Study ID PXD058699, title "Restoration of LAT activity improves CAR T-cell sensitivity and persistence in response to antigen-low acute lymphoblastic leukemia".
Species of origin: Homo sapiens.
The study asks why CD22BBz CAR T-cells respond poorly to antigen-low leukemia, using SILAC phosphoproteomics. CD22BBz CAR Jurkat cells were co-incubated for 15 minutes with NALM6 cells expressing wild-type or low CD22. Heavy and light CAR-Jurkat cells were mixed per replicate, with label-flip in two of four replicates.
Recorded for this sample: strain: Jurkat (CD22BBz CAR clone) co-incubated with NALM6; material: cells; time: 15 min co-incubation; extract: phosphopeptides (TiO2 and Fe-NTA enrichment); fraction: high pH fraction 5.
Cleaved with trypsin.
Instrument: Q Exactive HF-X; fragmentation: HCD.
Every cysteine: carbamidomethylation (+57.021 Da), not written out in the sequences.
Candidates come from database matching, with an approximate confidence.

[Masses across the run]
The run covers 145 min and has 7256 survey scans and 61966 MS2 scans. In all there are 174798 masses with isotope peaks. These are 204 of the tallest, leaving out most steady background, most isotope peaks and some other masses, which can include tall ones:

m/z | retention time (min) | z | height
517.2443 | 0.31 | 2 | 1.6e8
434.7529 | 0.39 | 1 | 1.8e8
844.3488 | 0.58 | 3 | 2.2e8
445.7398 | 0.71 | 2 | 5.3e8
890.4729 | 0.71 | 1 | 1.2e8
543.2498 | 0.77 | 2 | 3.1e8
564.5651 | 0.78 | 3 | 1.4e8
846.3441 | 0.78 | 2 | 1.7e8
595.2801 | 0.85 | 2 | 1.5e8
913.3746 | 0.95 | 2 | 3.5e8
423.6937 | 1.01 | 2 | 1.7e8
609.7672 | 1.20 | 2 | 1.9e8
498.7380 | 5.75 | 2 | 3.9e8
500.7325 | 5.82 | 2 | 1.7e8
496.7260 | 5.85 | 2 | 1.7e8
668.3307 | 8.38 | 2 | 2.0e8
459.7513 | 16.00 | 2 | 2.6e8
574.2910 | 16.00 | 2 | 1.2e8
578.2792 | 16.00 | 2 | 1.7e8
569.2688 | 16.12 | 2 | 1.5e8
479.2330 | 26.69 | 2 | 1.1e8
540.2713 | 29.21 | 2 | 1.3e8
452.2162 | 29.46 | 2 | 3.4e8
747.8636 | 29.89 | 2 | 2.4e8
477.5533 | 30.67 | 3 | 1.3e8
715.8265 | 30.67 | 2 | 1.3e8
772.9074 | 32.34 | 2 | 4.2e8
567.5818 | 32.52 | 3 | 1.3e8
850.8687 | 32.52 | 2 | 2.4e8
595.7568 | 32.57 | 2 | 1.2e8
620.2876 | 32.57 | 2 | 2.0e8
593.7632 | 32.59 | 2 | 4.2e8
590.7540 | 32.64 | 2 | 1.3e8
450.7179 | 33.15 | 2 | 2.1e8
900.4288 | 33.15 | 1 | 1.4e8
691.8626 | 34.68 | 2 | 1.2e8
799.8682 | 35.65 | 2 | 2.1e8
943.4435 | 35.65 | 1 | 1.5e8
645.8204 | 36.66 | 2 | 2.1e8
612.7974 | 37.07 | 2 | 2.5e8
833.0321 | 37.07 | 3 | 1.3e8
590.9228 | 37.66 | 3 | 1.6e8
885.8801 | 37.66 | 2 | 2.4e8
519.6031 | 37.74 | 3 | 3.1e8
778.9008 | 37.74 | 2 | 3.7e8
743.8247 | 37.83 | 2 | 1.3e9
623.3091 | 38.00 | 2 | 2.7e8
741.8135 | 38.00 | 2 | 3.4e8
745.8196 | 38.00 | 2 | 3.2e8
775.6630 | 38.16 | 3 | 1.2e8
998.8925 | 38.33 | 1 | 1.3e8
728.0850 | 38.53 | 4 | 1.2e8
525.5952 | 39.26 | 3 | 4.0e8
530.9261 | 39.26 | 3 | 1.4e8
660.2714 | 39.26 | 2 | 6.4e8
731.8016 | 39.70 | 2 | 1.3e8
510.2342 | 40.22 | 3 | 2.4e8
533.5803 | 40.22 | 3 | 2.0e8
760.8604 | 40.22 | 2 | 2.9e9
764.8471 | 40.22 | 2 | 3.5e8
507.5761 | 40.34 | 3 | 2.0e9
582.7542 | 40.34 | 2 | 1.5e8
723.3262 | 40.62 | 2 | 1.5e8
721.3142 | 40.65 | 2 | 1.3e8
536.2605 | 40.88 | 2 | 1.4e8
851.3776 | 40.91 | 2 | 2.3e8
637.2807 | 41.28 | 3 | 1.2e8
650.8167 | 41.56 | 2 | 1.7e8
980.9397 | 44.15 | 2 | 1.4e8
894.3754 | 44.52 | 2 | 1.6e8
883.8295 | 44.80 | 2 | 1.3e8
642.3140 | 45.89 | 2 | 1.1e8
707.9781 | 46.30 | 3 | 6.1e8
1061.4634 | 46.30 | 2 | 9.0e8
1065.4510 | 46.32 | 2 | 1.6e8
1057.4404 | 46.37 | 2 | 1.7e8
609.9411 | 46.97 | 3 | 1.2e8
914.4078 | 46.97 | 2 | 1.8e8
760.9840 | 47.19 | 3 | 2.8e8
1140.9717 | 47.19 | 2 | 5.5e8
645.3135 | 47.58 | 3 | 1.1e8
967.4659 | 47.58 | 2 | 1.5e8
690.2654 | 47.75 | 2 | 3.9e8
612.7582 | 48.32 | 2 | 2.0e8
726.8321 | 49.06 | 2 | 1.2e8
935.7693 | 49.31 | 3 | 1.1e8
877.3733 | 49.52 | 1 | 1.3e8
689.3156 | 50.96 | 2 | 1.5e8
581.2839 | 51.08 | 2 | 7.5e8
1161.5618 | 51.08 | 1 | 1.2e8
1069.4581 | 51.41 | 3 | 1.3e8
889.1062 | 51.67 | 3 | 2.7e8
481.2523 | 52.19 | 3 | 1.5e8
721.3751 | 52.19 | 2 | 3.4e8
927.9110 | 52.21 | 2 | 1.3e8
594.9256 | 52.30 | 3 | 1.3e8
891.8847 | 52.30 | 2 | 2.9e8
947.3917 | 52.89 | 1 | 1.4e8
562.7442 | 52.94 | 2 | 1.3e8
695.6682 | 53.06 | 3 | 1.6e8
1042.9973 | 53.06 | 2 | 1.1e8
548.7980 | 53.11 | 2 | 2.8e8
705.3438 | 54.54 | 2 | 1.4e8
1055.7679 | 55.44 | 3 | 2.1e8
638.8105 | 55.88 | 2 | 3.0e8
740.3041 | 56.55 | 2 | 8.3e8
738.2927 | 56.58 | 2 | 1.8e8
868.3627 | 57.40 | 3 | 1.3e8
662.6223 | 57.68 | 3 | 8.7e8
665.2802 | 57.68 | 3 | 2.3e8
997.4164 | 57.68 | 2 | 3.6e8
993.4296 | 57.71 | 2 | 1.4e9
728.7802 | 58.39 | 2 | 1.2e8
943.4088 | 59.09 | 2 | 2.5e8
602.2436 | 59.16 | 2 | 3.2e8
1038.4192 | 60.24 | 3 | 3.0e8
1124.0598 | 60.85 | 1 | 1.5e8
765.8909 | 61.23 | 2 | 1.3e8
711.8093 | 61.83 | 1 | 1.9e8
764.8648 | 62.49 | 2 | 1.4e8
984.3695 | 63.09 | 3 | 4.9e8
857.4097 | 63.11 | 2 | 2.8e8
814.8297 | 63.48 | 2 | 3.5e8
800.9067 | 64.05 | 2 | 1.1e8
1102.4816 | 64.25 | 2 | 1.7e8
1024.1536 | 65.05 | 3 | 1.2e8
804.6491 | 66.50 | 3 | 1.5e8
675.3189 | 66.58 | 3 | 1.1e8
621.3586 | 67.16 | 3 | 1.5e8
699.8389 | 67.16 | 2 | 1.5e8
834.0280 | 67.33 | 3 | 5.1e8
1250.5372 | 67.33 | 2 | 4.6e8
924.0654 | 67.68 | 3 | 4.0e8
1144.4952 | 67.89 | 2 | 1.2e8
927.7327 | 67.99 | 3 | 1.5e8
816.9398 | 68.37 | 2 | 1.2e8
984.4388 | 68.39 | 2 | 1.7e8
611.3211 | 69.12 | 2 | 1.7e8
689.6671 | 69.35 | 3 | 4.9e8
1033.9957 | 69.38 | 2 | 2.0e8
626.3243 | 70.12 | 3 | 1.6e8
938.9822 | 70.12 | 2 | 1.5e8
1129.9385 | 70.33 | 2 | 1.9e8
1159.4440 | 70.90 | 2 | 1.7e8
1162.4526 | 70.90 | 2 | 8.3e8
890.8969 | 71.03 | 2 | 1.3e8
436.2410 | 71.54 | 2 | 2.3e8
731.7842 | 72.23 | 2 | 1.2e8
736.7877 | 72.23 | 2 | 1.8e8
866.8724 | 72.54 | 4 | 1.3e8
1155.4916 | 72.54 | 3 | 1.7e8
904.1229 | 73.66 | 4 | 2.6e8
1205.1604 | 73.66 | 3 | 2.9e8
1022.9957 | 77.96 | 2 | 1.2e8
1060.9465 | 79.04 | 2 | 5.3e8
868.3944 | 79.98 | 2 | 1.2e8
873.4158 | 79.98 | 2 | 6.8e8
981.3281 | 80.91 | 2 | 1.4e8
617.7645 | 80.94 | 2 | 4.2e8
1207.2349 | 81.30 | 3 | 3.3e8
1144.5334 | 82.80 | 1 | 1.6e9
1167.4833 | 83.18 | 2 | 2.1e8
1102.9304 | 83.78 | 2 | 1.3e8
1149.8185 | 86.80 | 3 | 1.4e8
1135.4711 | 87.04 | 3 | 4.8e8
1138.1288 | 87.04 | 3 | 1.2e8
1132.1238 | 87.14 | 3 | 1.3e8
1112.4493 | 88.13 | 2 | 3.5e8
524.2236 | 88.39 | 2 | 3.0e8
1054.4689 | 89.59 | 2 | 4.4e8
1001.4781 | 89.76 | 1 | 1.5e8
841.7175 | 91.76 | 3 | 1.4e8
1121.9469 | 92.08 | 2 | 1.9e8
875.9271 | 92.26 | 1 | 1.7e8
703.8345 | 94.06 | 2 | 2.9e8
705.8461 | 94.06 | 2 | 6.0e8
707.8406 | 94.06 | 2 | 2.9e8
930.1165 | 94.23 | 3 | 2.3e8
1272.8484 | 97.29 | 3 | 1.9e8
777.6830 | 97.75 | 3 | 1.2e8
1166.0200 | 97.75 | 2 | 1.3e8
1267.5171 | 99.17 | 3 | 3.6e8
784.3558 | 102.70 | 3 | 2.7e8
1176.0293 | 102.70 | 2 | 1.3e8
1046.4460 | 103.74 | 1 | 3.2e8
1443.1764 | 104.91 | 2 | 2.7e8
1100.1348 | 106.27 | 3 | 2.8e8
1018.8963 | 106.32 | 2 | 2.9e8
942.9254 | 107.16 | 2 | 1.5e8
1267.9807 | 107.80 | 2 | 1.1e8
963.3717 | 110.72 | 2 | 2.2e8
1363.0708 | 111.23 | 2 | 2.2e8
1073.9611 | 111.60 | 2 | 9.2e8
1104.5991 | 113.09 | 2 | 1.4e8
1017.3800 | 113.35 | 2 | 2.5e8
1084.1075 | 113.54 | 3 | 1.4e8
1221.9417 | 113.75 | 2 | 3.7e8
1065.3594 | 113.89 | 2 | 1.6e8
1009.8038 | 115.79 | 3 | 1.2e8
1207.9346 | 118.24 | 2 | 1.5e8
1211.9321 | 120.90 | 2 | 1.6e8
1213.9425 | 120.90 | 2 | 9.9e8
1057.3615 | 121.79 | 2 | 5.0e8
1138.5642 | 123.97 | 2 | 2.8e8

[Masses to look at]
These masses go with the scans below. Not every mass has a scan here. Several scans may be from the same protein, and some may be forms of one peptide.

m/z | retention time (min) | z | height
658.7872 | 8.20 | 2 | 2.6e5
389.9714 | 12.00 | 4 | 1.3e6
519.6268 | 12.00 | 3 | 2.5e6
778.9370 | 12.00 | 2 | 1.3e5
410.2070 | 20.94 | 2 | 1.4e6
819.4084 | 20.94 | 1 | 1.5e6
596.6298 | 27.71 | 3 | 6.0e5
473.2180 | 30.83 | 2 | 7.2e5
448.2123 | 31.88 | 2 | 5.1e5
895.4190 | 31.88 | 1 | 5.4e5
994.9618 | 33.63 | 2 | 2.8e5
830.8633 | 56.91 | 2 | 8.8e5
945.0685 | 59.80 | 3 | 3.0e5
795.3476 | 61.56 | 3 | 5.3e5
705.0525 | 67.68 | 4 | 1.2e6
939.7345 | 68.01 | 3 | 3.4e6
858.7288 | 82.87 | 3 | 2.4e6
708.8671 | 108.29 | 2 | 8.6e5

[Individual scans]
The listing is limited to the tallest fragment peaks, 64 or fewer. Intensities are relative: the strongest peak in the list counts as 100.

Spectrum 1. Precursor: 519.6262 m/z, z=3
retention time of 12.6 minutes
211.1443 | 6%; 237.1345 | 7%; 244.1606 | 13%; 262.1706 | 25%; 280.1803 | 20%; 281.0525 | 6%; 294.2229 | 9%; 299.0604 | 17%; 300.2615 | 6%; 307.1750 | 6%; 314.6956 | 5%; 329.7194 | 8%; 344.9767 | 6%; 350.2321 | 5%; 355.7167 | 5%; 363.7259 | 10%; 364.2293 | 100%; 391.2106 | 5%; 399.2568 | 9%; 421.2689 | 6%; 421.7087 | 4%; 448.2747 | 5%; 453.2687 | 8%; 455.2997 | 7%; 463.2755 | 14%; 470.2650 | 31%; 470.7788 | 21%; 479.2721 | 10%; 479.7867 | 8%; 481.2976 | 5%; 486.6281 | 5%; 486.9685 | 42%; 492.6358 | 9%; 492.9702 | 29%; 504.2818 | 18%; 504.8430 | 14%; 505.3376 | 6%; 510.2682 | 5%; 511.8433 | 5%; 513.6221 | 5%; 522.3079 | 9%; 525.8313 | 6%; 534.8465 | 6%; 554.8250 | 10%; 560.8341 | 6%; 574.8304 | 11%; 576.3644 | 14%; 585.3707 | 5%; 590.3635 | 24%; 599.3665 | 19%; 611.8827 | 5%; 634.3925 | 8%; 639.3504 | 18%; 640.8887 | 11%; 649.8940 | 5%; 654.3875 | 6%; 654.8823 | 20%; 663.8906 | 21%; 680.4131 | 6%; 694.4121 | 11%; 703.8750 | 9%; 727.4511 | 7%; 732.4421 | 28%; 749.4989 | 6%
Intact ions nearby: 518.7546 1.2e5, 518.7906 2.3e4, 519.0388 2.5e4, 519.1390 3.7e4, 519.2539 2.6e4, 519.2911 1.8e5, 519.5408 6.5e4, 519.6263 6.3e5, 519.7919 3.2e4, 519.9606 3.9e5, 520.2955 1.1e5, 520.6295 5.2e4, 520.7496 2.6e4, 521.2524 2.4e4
Assigned peaks: y2 280.1803, y4 522.3079, y6 732.4421, b2 237.1345, b3 399.2568, b5++ 329.7194, b9++ 574.8304, b10++ 639.3504, b11++ 703.8750, y2-H2O 262.1706, y3-H2O 391.2106, y10-H3PO4++ 611.8827, y11-H3PO4++ 680.4131, b6-H3PO4 727.4511, b6-H3PO4++ 364.2293, b10-H3PO4++ 590.3635, b11-H3PO4++ 654.8823, precursor-H3PO4+++ 486.9685, precursor-H2O+++ 513.6221, int(PI) 211.1443, int(PILE) 453.2687
Matches:
* VHR(+6)PR(+6)S(ph)PILEEK(+4) [0.99]

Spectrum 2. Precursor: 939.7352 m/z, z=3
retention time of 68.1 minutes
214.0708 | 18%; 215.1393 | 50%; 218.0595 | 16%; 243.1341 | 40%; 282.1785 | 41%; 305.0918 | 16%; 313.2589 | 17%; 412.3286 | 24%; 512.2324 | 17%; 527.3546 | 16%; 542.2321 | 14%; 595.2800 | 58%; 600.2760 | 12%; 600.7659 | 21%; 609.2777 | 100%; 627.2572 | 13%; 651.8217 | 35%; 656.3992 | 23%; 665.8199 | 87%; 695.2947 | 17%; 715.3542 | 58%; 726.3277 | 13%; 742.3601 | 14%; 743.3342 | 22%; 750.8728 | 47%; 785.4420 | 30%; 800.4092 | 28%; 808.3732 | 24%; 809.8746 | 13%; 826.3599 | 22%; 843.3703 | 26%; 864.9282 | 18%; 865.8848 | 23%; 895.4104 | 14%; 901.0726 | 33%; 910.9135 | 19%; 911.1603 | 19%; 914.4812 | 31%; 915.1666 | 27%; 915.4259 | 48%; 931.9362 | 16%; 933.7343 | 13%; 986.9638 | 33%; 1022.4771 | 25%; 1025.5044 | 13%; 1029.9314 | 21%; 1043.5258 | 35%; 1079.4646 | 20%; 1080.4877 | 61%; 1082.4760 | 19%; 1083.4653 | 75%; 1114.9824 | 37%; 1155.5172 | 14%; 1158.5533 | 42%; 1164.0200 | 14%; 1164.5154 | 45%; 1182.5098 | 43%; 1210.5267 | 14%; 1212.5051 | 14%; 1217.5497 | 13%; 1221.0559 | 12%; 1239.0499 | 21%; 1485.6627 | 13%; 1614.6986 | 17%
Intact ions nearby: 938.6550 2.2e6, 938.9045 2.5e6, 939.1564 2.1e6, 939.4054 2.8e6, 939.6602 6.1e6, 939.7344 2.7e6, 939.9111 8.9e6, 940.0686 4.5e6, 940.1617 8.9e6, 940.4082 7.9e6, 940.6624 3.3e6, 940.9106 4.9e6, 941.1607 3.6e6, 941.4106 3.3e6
Assigned peaks: y2 282.1785, y4 512.2324, y5 627.2572, y6 726.3277, y9 1083.4653, y9++ 542.2321, y10 1212.5051, y14++ 865.8848, y15++ 931.9362, b2 243.1341, y20-H3PO4++ 1182.5098, y21-H3PO4++ 1239.0499, a2 215.1393, precursor-H2O+++ 933.7343
Matches:
* ELLDS(ph)DSDK(+4)PCK(+4)EEPMEVDDDMK(+4) [0.55]
* ELLDSDS(ph)DK(+4)PCK(+4)EEPMEVDDDMK(+4) [0.35]

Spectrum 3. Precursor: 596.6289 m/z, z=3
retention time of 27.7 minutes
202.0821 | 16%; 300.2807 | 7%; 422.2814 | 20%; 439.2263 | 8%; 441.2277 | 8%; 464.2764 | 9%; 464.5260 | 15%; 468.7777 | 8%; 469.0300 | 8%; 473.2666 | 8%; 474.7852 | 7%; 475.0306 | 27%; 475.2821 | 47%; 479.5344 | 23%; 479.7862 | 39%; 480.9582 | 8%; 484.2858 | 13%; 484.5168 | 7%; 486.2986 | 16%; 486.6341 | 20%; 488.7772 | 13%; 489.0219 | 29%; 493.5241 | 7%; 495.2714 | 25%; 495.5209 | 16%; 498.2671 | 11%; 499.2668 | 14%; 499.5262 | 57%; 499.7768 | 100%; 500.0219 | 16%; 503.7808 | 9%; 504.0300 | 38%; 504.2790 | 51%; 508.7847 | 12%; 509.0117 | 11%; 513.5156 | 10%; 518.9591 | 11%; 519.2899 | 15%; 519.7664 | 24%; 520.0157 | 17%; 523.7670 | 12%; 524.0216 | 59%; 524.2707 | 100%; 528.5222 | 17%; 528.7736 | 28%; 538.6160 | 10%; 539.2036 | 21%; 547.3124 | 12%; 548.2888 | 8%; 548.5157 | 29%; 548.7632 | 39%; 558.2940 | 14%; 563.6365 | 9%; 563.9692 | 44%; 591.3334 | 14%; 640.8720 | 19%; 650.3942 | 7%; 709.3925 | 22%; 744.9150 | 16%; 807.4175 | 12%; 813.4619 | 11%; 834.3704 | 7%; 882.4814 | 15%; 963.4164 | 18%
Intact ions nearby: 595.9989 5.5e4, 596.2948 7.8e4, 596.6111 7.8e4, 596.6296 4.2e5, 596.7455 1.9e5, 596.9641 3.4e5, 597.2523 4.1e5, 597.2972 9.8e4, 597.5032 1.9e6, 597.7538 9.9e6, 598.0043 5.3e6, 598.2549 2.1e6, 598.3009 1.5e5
Assigned peaks: y3 422.2814, y5 650.3942, y6 813.4619, b2 202.0821, y4-H2O 519.2899, y7-H3PO4 882.4814, y7-NH3 963.4164, y9-H3PO4++ 591.3334, y10-H3PO4++ 640.8720, y11-H3PO4++ 709.3925, y12-H3PO4++ 744.9150, b8-H3PO4++ 439.2263, precursor-H3PO4+++ 563.9692
Matches:
* SNAHVR(+6)HS(ph)YIDLQR(+6) [0.99]

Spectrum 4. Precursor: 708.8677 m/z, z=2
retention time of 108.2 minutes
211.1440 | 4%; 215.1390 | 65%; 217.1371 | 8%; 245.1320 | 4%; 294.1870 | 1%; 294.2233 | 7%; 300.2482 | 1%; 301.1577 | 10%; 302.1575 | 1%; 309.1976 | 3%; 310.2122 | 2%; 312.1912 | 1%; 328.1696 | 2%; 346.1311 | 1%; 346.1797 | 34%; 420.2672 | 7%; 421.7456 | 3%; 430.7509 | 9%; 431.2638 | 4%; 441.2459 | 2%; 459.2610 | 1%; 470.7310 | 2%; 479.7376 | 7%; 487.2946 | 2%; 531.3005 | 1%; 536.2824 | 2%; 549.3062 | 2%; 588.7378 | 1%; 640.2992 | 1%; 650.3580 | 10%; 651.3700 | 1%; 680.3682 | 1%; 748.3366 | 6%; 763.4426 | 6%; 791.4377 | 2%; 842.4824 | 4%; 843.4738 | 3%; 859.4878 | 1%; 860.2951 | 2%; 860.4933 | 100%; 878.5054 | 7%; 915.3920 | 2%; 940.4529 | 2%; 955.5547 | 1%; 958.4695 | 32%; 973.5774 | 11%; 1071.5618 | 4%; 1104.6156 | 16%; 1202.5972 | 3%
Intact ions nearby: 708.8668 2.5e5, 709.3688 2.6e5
Assigned peaks: y2 294.2233, y6 748.3366, y8 958.4695, y8++ 479.7376, y9 1071.5618, y9++ 536.2824, y10 1202.5972, b2 215.1390, b3 346.1797, b4 459.2610, y4-H3PO4 420.2672, y5-H3PO4 549.3062, y6-H3PO4 650.3580, y7-H3PO4 763.4426, y8-H3PO4 860.4933, y8-H2O 940.4529, y8-H3PO4++ 430.7509, y8-H2O++ 470.7310, y9-H3PO4 973.5774, y9-H3PO4++ 487.2946, y10-H3PO4 1104.6156, b3-H2O 328.1696, int(LP) 211.1440, int(LM-CO) 217.1371, int(LM) 245.1320, int(PLT) 312.1912
Matches:
* TLMLPLTEGS(ph)LR(+6) [0.95]

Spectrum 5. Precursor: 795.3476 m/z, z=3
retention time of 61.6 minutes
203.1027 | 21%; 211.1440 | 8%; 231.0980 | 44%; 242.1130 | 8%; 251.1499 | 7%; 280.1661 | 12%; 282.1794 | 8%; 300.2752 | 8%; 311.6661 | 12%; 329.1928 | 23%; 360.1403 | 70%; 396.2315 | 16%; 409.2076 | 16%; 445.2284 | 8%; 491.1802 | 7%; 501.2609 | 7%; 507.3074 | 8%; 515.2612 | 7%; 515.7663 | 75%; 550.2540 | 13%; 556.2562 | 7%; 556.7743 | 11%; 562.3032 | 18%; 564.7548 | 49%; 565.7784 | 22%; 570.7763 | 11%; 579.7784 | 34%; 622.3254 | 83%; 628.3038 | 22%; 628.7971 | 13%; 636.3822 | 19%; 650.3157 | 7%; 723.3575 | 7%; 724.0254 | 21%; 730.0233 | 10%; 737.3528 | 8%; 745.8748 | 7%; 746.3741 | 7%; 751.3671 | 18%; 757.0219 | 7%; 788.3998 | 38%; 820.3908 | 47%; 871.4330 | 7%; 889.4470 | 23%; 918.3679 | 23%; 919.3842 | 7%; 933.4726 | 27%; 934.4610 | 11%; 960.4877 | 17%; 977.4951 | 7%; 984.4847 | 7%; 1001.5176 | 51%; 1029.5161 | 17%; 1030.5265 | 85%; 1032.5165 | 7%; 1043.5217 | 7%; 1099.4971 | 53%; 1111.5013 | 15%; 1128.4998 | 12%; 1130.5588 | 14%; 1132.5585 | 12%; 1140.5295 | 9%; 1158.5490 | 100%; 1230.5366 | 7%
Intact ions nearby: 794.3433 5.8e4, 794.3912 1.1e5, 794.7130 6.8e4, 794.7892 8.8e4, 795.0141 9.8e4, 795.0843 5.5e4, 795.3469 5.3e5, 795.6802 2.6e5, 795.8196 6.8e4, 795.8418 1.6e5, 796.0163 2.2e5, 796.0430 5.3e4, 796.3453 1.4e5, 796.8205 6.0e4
Assigned peaks: y3 396.2315, y5 622.3254, y5++ 311.6661, y6 751.3671, y7 918.3679, y9 1128.4998, y9++ 564.7548, b5 562.3032, b7 788.3998, b8 889.4470, b8++ 445.2284, b9 960.4877, y7-H3PO4 820.3908, y8-H3PO4 933.4726, y9-H3PO4 1030.5265, y9-H3PO4++ 515.7663, b8-H2O 871.4330, b10-H3PO4++ 515.2612, b11-H3PO4 1158.5490, b11-H3PO4++ 579.7784, b12-H3PO4++ 628.3038, int(ET-CO) 203.1027, int(PL) 211.1440, int(ET) 231.0980
Matches:
* DGLR(+6)NPETAS(ph)EPLS(ph)EPESQR(+6) [0.99]

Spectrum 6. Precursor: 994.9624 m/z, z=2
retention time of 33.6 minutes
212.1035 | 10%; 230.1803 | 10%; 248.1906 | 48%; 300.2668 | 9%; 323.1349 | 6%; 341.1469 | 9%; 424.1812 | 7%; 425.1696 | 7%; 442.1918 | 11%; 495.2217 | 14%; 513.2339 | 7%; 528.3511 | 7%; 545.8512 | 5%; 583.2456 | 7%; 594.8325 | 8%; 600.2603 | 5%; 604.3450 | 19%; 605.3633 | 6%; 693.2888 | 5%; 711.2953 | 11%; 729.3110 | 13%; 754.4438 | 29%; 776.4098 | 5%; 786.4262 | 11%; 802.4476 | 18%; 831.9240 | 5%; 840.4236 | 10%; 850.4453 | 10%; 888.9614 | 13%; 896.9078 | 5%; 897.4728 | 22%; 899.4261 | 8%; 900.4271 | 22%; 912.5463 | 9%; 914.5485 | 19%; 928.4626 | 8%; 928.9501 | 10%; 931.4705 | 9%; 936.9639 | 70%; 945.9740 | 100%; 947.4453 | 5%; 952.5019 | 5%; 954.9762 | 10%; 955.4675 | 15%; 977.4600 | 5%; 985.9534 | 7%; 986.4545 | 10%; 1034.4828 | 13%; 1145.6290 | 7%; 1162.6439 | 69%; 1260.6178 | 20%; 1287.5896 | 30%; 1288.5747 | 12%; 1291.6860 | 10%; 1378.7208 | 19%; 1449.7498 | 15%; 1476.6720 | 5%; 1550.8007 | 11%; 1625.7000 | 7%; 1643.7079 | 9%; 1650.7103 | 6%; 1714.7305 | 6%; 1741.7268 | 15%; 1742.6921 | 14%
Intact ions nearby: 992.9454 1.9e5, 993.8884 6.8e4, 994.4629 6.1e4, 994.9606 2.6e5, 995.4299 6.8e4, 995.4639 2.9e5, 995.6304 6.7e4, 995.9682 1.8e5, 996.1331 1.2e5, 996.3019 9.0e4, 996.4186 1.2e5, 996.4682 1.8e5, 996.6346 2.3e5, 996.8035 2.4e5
Assigned peaks: y4 528.3511, y6 754.4438, y10 1260.6178, y12 1476.6720, b2 212.1035, b3 341.1469, b4 442.1918, b5 513.2339, b6 600.2603, b7 729.3110, y8-H3PO4 952.5019, y10-H3PO4 1162.6439, y11-H3PO4 1291.6860, y12-H3PO4 1378.7208, y13-H3PO4 1449.7498, y14-H3PO4 1550.8007, y15-H3PO4++ 840.4236, y16-H3PO4++ 888.9614, y16-H2O++ 928.9501, b3-H2O 323.1349, b4-H2O 424.1812, b4-NH3 425.1696, b5-H2O 495.2217, b6-NH3 583.2456, b7-H2O 711.2953, precursor-H3PO4++ 945.9740, precursor-H2O++ 985.9534, precursor-NH3++ 986.4545
Matches:
* NPETASEPLS(ph)EPESQR(+6)K(+4) [0.99]

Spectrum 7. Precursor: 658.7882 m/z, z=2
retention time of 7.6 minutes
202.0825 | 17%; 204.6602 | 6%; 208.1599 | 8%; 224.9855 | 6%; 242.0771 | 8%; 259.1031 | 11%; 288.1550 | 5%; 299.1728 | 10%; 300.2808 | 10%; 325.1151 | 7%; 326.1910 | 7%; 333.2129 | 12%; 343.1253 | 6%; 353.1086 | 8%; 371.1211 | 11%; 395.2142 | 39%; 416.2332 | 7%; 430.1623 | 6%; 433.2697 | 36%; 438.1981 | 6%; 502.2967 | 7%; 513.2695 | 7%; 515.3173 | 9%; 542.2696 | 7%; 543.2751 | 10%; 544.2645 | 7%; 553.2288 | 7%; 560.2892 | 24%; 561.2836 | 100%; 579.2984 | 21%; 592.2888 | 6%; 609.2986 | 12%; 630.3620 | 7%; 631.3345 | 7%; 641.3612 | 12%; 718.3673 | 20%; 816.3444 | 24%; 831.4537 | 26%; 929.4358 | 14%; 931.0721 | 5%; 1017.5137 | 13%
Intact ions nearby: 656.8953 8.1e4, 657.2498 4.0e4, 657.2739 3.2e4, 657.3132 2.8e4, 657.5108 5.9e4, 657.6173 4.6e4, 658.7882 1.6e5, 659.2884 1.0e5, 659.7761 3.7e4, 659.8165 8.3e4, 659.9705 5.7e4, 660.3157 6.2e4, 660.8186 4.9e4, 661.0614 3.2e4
Assigned peaks: y2 208.1599, y5 433.2697, y8 816.3444, y9 929.4358, b2 202.0825, b3 259.1031, y6-H3PO4 502.2967, y7-H3PO4 631.3345, y8-H3PO4 718.3673, y9-H3PO4 831.4537, y9-H3PO4++ 416.2332, y11-H3PO4 1017.5137, b3-NH3 242.0771, b4-NH3 371.1211
Matches:
* SNGELSES(ph)PGAGK(+4) [0.90]
* SNGELS(ph)ESPGAGK(+4) [0.05]

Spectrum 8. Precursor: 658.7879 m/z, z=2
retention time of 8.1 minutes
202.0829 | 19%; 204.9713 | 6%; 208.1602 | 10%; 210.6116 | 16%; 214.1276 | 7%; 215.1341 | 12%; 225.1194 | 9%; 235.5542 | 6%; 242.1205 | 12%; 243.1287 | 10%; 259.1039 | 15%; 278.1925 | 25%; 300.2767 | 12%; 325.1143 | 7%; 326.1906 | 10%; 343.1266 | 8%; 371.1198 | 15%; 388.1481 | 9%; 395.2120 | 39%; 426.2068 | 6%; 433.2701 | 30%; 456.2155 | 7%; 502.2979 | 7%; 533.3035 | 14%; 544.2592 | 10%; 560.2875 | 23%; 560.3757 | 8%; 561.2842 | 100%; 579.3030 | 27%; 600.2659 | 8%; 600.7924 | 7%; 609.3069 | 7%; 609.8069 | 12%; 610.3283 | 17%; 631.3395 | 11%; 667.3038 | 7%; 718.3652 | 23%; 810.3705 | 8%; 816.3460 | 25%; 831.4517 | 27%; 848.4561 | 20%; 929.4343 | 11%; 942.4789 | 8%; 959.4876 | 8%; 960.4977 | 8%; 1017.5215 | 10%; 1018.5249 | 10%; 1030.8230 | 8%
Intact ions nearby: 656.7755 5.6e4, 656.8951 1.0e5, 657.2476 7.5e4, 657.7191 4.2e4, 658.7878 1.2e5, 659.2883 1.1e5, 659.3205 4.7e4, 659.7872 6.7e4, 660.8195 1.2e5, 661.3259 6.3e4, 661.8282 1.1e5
Same precursor as scan 7 and at about the same time. Shared peaks include scan 7's b2, b3, y2, y5, y8 and y9.
Assigned peaks: y2 208.1602, y5 433.2701, y6 600.2659, y8 816.3460, y9 929.4343, b2 202.0829, b3 259.1039, b4 388.1481, y6-H3PO4 502.2979, y7-H3PO4 631.3395, y8-H3PO4 718.3652, y9-H3PO4 831.4517, y9-H2O++ 456.2155, y10-H3PO4 960.4977, y11-H3PO4 1017.5215, b4-NH3 371.1198, precursor-H3PO4++ 609.8069, y11-H3PO4 iso1 1018.5249
Matches:
* SNGELSES(ph)PGAGK(+4) [0.99]

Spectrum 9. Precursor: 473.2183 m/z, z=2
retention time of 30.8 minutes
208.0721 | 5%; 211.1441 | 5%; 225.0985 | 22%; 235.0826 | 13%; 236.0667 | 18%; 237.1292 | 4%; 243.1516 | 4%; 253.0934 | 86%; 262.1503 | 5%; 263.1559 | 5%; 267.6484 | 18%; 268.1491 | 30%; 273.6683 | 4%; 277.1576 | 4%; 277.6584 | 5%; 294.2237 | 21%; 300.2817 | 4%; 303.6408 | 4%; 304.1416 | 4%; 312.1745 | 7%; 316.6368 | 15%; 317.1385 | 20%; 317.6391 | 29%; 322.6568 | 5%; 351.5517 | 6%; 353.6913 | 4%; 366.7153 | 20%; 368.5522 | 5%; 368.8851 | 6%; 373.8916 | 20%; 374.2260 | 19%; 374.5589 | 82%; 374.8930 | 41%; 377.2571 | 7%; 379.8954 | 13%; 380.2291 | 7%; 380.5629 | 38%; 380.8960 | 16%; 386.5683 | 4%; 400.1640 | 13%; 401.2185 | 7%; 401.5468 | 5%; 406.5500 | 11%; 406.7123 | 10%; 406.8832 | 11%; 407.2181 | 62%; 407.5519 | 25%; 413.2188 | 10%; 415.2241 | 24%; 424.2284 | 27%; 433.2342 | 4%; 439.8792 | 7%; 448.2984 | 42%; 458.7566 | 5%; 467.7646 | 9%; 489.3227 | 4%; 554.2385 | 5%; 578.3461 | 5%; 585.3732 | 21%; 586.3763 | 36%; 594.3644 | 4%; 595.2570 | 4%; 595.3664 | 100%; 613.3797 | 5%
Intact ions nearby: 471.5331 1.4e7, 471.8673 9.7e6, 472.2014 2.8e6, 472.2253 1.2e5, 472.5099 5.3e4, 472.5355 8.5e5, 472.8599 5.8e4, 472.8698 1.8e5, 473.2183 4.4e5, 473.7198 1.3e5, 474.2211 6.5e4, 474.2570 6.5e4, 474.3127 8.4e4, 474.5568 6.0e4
Assigned peaks: y2 294.2237, b2 253.0934, b3 400.1640, y3-H3PO4 377.2571, y4-H3PO4 448.2984, y5-H3PO4 595.3664, y6-H3PO4++ 366.7153, b2-H2O 235.0826, b5-H3PO4 554.2385, a2 225.0985, precursor-H3PO4++ 424.2284
Matches:
* DHFAT(ph)IR(+6) [0.99]

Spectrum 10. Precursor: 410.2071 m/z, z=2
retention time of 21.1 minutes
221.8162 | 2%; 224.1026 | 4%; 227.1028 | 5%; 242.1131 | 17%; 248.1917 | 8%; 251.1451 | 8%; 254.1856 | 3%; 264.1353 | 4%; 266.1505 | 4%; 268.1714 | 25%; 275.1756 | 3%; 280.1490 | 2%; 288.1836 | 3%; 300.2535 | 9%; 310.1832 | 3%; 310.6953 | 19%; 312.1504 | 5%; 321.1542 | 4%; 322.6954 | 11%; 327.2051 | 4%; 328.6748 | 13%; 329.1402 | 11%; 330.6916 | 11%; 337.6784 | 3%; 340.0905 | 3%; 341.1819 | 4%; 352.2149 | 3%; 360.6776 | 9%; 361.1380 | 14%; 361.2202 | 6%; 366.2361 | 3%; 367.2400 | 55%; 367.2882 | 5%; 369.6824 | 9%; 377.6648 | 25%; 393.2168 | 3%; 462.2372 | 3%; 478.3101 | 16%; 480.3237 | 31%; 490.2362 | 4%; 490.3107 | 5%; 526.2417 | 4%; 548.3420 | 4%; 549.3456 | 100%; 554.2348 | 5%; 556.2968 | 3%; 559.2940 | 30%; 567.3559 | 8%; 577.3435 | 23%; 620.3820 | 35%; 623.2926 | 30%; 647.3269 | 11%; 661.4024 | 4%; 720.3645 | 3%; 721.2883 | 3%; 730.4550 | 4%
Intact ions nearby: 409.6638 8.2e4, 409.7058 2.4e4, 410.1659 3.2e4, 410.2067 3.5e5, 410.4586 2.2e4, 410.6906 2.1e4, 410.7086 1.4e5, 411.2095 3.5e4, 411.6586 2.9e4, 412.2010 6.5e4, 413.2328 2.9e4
Assigned peaks: y2 268.1714, y3 367.2400, y4 480.3237, y5 647.3269, b3 340.0905, y2-NH3 251.1451, y5-H3PO4 549.3456, y5-H3PO4++ 275.1756, y6-H3PO4 620.3820, y6-H3PO4++ 310.6953, b3-H3PO4 242.1131, precursor-H3PO4++ 361.2202
Matches:
* TAS(ph)LVSR(+6) [0.98]

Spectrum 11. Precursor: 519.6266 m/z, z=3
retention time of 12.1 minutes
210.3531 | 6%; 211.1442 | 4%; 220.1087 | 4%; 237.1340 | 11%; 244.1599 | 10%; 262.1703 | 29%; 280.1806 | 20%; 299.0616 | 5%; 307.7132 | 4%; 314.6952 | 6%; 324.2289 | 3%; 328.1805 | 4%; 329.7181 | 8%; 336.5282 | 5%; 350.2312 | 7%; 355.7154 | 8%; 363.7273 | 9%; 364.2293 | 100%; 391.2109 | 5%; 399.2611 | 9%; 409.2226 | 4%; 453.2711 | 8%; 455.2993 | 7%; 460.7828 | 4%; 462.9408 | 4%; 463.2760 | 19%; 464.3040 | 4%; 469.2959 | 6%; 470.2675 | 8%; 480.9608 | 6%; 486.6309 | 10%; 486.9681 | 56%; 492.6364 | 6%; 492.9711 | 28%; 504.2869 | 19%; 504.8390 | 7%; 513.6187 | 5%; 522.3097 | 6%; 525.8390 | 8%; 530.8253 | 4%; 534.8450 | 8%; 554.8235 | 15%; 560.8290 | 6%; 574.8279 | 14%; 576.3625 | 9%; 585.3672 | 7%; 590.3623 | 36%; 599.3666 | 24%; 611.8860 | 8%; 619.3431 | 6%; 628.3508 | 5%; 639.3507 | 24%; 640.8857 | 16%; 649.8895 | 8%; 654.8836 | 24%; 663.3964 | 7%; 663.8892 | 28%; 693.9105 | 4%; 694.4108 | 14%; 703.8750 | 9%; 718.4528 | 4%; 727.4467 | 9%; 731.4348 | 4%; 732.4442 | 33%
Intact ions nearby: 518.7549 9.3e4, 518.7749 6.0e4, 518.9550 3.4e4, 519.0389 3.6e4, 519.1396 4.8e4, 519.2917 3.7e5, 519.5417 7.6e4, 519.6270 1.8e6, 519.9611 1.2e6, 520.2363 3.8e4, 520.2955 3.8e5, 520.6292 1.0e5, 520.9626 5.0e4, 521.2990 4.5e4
Same precursor as scan 1 and at about the same time. The peaks in common include scan 1's b3, b5++, b9++, b10++, b11++, y2, y4 and y6.
Assigned peaks: y2 280.1806, y3 409.2226, y4 522.3097, y6 732.4442, b2 237.1340, b3 399.2611, b5++ 329.7181, b9++ 574.8279, b10++ 639.3507, b11++ 703.8750, y2-H2O 262.1703, y3-H2O 391.2109, y9-H3PO4++ 530.8253, y10-H3PO4++ 611.8860, b6-H3PO4 727.4467, b6-H3PO4++ 364.2293, b8-H3PO4++ 469.2959, b9-H3PO4++ 525.8390, b10-H3PO4++ 590.3623, b11-H3PO4++ 654.8836, precursor-H3PO4+++ 486.9681, precursor-H2O+++ 513.6187, int(PI) 211.1442, int(PIL) 324.2289, int(PILE) 453.2711
Matches:
* VHR(+6)PR(+6)S(ph)PILEEK(+4) [0.99]

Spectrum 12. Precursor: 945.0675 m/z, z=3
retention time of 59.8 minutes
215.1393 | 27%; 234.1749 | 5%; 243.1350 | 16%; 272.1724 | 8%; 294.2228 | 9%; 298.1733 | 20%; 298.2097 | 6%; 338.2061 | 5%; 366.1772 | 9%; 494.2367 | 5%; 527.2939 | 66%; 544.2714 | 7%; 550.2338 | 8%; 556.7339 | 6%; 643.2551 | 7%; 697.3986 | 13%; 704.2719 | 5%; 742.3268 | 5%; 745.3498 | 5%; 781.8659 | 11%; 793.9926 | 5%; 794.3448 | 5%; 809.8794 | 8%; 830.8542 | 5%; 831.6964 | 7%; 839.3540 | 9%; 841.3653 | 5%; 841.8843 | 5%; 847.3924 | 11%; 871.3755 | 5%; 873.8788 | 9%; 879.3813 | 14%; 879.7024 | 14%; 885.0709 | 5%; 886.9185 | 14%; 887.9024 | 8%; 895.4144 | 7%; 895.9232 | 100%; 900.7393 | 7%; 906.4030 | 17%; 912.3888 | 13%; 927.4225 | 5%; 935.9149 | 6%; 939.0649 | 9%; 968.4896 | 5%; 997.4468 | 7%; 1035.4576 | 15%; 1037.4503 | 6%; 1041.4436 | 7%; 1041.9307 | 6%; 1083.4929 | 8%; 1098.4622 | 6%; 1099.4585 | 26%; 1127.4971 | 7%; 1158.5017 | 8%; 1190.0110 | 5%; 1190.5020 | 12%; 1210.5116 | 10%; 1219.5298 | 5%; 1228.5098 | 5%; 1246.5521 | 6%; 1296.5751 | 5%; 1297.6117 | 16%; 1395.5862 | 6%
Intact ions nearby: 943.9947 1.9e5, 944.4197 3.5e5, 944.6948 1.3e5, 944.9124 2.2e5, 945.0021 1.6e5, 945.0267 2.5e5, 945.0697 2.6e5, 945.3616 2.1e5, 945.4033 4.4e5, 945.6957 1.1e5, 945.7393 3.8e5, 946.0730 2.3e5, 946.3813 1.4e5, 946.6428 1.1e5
Assigned peaks: y2 298.1733, y5 643.2551, y6 742.3268, y7 871.3755, y9 1099.4585, y9++ 550.2338, y10 1228.5098, y12++ 745.3498, y14++ 873.8788, y16++ 997.4468, y18++ 1098.4622, b2 243.1350, y2-CH4SO 234.1749, y9-CH4SO 1035.4576, y10-H2O 1210.5116, y14-CH4SO++ 841.8843, y20-H3PO4++ 1190.5020, b3-H2O 338.2061, b11-H3PO4 1246.5521, b13-H2O++ 794.3448, b17-H2O++ 1037.4503, b21-H3PO4++ 1219.5298, a2 215.1393, precursor-H2O+++ 939.0649
Matches:
* ELLDS(ph)DSDK(+4)PCK(+4)EEPMEVDDDM(ox)K(+4) [0.55]
* ELLDSDS(ph)DK(+4)PCK(+4)EEPMEVDDDM(ox)K(+4) [0.45]

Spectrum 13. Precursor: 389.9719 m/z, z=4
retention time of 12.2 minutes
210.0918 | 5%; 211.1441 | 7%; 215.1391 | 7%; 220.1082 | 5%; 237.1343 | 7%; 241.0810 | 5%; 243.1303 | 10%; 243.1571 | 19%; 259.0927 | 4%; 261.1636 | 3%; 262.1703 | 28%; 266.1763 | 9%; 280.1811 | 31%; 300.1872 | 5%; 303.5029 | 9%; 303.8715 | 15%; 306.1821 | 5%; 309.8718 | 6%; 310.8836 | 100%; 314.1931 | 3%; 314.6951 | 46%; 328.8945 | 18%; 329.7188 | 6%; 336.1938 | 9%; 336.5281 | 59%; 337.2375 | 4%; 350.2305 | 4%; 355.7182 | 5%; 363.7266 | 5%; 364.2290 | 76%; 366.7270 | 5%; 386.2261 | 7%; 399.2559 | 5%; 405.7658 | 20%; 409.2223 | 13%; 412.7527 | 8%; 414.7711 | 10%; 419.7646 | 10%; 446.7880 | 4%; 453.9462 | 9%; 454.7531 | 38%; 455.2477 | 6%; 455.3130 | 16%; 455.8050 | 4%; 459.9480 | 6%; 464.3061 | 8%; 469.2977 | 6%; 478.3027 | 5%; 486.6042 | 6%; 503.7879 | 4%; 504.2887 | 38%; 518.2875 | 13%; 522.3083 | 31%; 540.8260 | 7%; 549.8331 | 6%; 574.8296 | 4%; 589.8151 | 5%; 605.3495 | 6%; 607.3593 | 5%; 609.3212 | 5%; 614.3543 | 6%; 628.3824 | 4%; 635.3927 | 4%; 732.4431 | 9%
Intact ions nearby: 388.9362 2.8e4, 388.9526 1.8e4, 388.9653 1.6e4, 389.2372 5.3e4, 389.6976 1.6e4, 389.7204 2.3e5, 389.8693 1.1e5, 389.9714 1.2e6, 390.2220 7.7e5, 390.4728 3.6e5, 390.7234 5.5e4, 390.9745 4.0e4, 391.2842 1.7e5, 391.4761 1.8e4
Same neutral mass as scan 11, at another charge and at about the same time. The peaks in common include that scan's b2, b3, b5++, b9++, y2, y3, y4 and y6.
Assigned peaks: y2 280.1811, y3 409.2223, y4 522.3083, y5 635.3927, y6 732.4431, y6++ 366.7270, y11+++ 486.6042, b2 237.1343, b3 399.2559, b5++ 329.7188, b8++ 518.2875, b9++ 574.8296, y2-H2O 262.1703, b4-H2O 478.3027, b6-H3PO4++ 364.2290, b7-H3PO4++ 412.7527, b8-H3PO4++ 469.2977
Matches:
* VHR(+6)PR(+6)S(ph)PILEEK(+4) [0.99]

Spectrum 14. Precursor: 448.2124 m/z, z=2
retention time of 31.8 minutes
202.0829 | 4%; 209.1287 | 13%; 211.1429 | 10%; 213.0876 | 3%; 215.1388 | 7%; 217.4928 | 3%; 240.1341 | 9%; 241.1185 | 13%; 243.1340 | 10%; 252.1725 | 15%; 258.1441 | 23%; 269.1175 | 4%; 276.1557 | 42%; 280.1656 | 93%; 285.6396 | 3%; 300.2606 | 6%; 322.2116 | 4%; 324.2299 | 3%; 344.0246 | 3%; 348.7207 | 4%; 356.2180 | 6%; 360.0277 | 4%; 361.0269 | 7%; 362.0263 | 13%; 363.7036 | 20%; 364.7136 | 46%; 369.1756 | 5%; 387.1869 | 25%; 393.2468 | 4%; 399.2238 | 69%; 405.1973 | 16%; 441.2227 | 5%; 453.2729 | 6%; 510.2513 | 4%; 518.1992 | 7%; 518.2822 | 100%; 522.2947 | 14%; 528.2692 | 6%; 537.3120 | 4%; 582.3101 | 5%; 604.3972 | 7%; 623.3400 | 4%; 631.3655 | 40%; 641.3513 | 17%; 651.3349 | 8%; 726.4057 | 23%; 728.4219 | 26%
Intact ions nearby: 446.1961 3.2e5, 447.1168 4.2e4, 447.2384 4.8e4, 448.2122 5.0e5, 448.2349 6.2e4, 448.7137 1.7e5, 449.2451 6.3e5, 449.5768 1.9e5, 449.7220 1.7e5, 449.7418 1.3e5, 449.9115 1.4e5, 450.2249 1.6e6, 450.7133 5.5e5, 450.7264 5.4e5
Assigned peaks: y2 276.1557, y3 405.1973, y4 518.2822, y5 631.3655, y6 728.4219, y6++ 364.7136, y2-H2O 258.1441, y3-H2O 387.1869, b3-H3PO4 280.1656, b4-H3PO4 393.2468, b5-H3PO4 522.2947, b6-H3PO4 651.3349, precursor-H3PO4++ 399.2238, int(PI) 211.1429, int(LE-CO) 215.1388, int(LE) 243.1340, int(PIL) 324.2299, int(ILE) 356.2180, int(PILE) 453.2729, int(PILEE) 582.3101
Matches:
* S(ph)PILEEK [0.99]

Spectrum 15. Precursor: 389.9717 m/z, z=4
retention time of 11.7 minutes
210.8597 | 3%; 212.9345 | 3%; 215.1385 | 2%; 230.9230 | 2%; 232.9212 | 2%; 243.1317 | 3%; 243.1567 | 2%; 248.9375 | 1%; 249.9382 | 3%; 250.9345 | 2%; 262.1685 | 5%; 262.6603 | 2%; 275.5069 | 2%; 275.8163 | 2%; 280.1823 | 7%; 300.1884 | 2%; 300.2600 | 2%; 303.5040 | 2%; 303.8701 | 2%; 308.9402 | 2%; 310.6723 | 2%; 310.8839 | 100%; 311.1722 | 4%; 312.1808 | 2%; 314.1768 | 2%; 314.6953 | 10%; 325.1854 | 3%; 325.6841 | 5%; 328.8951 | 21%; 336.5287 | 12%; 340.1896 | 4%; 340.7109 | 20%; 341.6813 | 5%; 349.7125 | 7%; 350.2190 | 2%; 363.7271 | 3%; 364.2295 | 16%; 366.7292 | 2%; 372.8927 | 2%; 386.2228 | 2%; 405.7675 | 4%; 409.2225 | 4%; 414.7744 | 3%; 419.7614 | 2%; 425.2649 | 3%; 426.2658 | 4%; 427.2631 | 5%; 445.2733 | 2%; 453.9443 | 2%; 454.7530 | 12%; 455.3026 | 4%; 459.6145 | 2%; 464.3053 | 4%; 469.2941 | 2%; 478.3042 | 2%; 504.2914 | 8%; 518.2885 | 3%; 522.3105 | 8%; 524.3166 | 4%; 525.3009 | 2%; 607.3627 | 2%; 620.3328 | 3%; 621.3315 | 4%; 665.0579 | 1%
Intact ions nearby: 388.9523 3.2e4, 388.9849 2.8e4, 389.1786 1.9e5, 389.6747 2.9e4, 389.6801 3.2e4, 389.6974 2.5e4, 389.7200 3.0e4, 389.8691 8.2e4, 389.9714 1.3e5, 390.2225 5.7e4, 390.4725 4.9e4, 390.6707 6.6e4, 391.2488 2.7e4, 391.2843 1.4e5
Assigned peaks: y2 280.1823, y3 409.2225, y4 522.3105, y6++ 366.7292, b6+++ 275.8163, b8++ 518.2885, y2-H2O 262.1685, b4-H2O 478.3042, b6-H3PO4++ 364.2295
Matches:
* VHR(+6)PR(+6)S(ph)PILEEK(+4) [0.25]

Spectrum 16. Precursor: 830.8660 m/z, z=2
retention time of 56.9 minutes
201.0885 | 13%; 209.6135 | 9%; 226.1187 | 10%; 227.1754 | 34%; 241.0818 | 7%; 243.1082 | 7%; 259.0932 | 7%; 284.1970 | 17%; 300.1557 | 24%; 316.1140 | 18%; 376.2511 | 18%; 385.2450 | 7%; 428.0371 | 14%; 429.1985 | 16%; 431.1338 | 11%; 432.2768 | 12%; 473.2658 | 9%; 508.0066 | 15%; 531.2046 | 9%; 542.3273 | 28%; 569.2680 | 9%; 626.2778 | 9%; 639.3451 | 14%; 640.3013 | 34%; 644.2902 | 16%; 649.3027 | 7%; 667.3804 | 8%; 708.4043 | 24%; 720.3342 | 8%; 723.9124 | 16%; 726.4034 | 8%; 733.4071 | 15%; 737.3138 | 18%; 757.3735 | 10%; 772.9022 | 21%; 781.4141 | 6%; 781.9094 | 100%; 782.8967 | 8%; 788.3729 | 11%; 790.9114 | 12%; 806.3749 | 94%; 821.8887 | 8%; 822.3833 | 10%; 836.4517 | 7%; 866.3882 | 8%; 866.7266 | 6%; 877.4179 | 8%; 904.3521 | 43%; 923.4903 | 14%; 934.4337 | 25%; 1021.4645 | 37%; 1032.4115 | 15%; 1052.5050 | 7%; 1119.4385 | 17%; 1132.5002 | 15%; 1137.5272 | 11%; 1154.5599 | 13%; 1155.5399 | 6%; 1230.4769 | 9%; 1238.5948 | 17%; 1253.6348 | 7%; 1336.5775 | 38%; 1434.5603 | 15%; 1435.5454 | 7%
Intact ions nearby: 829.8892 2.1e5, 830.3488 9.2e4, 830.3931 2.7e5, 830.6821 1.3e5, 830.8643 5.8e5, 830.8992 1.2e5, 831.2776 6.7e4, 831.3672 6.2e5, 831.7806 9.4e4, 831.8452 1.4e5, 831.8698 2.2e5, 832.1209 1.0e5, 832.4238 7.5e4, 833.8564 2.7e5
Assigned peaks: y3 376.2511, y5 640.3013, y7 904.3521, y9 1032.4115, y10 1119.4385, y13 1434.5603, b2 227.1754, b3 284.1970, b8 757.3735, y5-H3PO4 542.3273, y7-H3PO4 806.3749, y8-H3PO4 877.4179, y9-H3PO4 934.4337, y10-H3PO4 1021.4645, y11-H2O 1230.4769, y13-H3PO4 1336.5775, int(PQ) 226.1187, int(EE-H2O) 241.0818, int(EE) 259.0932, int(LGE) 300.1557, int(GEE) 316.1140, int(LGEE) 429.1985
Matches:
* ILGEESGAPS(ph)PS(ph)PQK(+4) [0.99]

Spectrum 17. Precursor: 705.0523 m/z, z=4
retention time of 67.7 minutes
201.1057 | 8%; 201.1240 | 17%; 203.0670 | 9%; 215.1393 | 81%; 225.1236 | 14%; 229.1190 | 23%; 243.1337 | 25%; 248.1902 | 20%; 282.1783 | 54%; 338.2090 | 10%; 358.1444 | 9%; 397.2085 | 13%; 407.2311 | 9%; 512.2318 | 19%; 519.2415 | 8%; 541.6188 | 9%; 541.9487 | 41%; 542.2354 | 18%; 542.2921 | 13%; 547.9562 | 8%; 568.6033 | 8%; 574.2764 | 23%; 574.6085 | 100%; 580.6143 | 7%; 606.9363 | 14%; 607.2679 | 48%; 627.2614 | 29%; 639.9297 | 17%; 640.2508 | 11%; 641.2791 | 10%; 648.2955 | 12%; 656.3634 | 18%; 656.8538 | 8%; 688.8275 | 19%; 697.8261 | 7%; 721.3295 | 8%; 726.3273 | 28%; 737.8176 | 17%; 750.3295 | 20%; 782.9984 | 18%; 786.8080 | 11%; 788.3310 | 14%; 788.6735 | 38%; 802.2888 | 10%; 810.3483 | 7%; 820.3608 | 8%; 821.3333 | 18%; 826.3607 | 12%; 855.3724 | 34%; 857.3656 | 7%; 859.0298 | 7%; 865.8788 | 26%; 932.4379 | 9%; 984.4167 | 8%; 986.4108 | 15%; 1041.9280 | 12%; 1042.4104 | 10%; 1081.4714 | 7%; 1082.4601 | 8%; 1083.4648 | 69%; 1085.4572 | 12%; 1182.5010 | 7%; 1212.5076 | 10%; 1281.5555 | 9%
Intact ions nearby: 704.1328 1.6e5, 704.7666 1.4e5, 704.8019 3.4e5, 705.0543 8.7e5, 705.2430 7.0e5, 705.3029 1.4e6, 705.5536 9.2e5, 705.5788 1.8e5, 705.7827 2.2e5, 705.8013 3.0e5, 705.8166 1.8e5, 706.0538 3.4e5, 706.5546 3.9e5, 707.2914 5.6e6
Assigned peaks: y2 282.1783, y3 397.2085, y4 512.2318, y5 627.2614, y6 726.3273, y7 855.3724, y8 986.4108, y9 1083.4648, y9++ 542.2354, y10 1212.5076, y14++ 865.8788, y19+++ 782.9984, y20+++ 821.3333, y21+++ 859.0298, b2 243.1337, y18-H3PO4++ 1081.4714, y20-H3PO4++ 1182.5010, b2-H2O 225.1236, b3-H2O 338.2090, a2 215.1393, int(LD-CO) 201.1240, int(DS) 203.0670, int(LD) 229.1190, int(EPM) 358.1444, int(PCK(+4)EE) 648.2955
Matches:
* ELLDSDS(ph)DK(+4)PCK(+4)EEPMEVDDDMK(+4) [0.75]
* ELLDS(ph)DSDK(+4)PCK(+4)EEPMEVDDDMK(+4) [0.25]

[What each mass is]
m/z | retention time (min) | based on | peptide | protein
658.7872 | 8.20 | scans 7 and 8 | SNGELSES(ph)PGAGK(+4) | BPTF
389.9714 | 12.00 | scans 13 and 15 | VHR(+6)PR(+6)S(ph)PILEEK(+4) | BPTF
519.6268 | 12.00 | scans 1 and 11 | VHR(+6)PR(+6)S(ph)PILEEK(+4) | BPTF
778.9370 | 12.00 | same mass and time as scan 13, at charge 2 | VHR(+6)PR(+6)S(ph)PILEEK(+4) | BPTF
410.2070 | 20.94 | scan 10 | TAS(ph)LVSR(+6) | TAOK2 (or a close relative)
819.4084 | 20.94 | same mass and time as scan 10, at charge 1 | TAS(ph)LVSR(+6) | TAOK2 (or a close relative)
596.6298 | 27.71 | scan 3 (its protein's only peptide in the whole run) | SNAHVR(+6)HS(ph)YIDLQR(+6) | FAM171A1 (rests on one peptide)
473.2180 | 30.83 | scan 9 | DHFAT(ph)IR(+6) | TAOK2
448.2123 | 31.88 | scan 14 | S(ph)PILEEK | BPTF
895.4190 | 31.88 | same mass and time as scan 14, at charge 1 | S(ph)PILEEK | BPTF
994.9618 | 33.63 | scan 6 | NPETASEPLS(ph)EPESQR(+6)K(+4) | MIGA2
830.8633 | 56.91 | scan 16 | ILGEESGAPS(ph)PS(ph)PQK(+4) | TAOK2
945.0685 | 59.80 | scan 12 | ELLDS(ph)DSDK(+4)PCK(+4)EEPMEVDDDM(ox)K(+4) (site uncertain) | BPTF
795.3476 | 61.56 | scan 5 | DGLR(+6)NPETAS(ph)EPLS(ph)EPESQR(+6) | MIGA2
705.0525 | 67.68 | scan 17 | ELLDSDS(ph)DK(+4)PCK(+4)EEPMEVDDDMK(+4) (site uncertain) | BPTF
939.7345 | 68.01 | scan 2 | ELLDS(ph)DSDK(+4)PCK(+4)EEPMEVDDDMK(+4) (site uncertain) | BPTF
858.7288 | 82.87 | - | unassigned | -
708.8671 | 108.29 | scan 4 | TLMLPLTEGS(ph)LR(+6) | MIGA2

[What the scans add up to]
- Scans 1, 2, 7, 8, 11, 12, 13, 14 and 17: 4 peptides of Nucleosome-remodeling factor subunit BPTF (BPTF, Q12830). These scans cover residues 211-222, 756-768 and 1127-1149 of its 3046 residues. Scan 15 may belong here too.
- Scans 4, 5 and 6: 3 peptides of Mitoguardin 2 (MIGA2, Q7L4E1). These scans cover residues 211-231 and 267-278 of its 593 residues.
- Scans 9, 10 and 16: 3 peptides of Serine/threonine-protein kinase TAO2 (TAOK2, Q9UL54). These scans cover residues 464-477 and 816-830 of its 1235 residues. 1 of the peptides could also come from a close relative.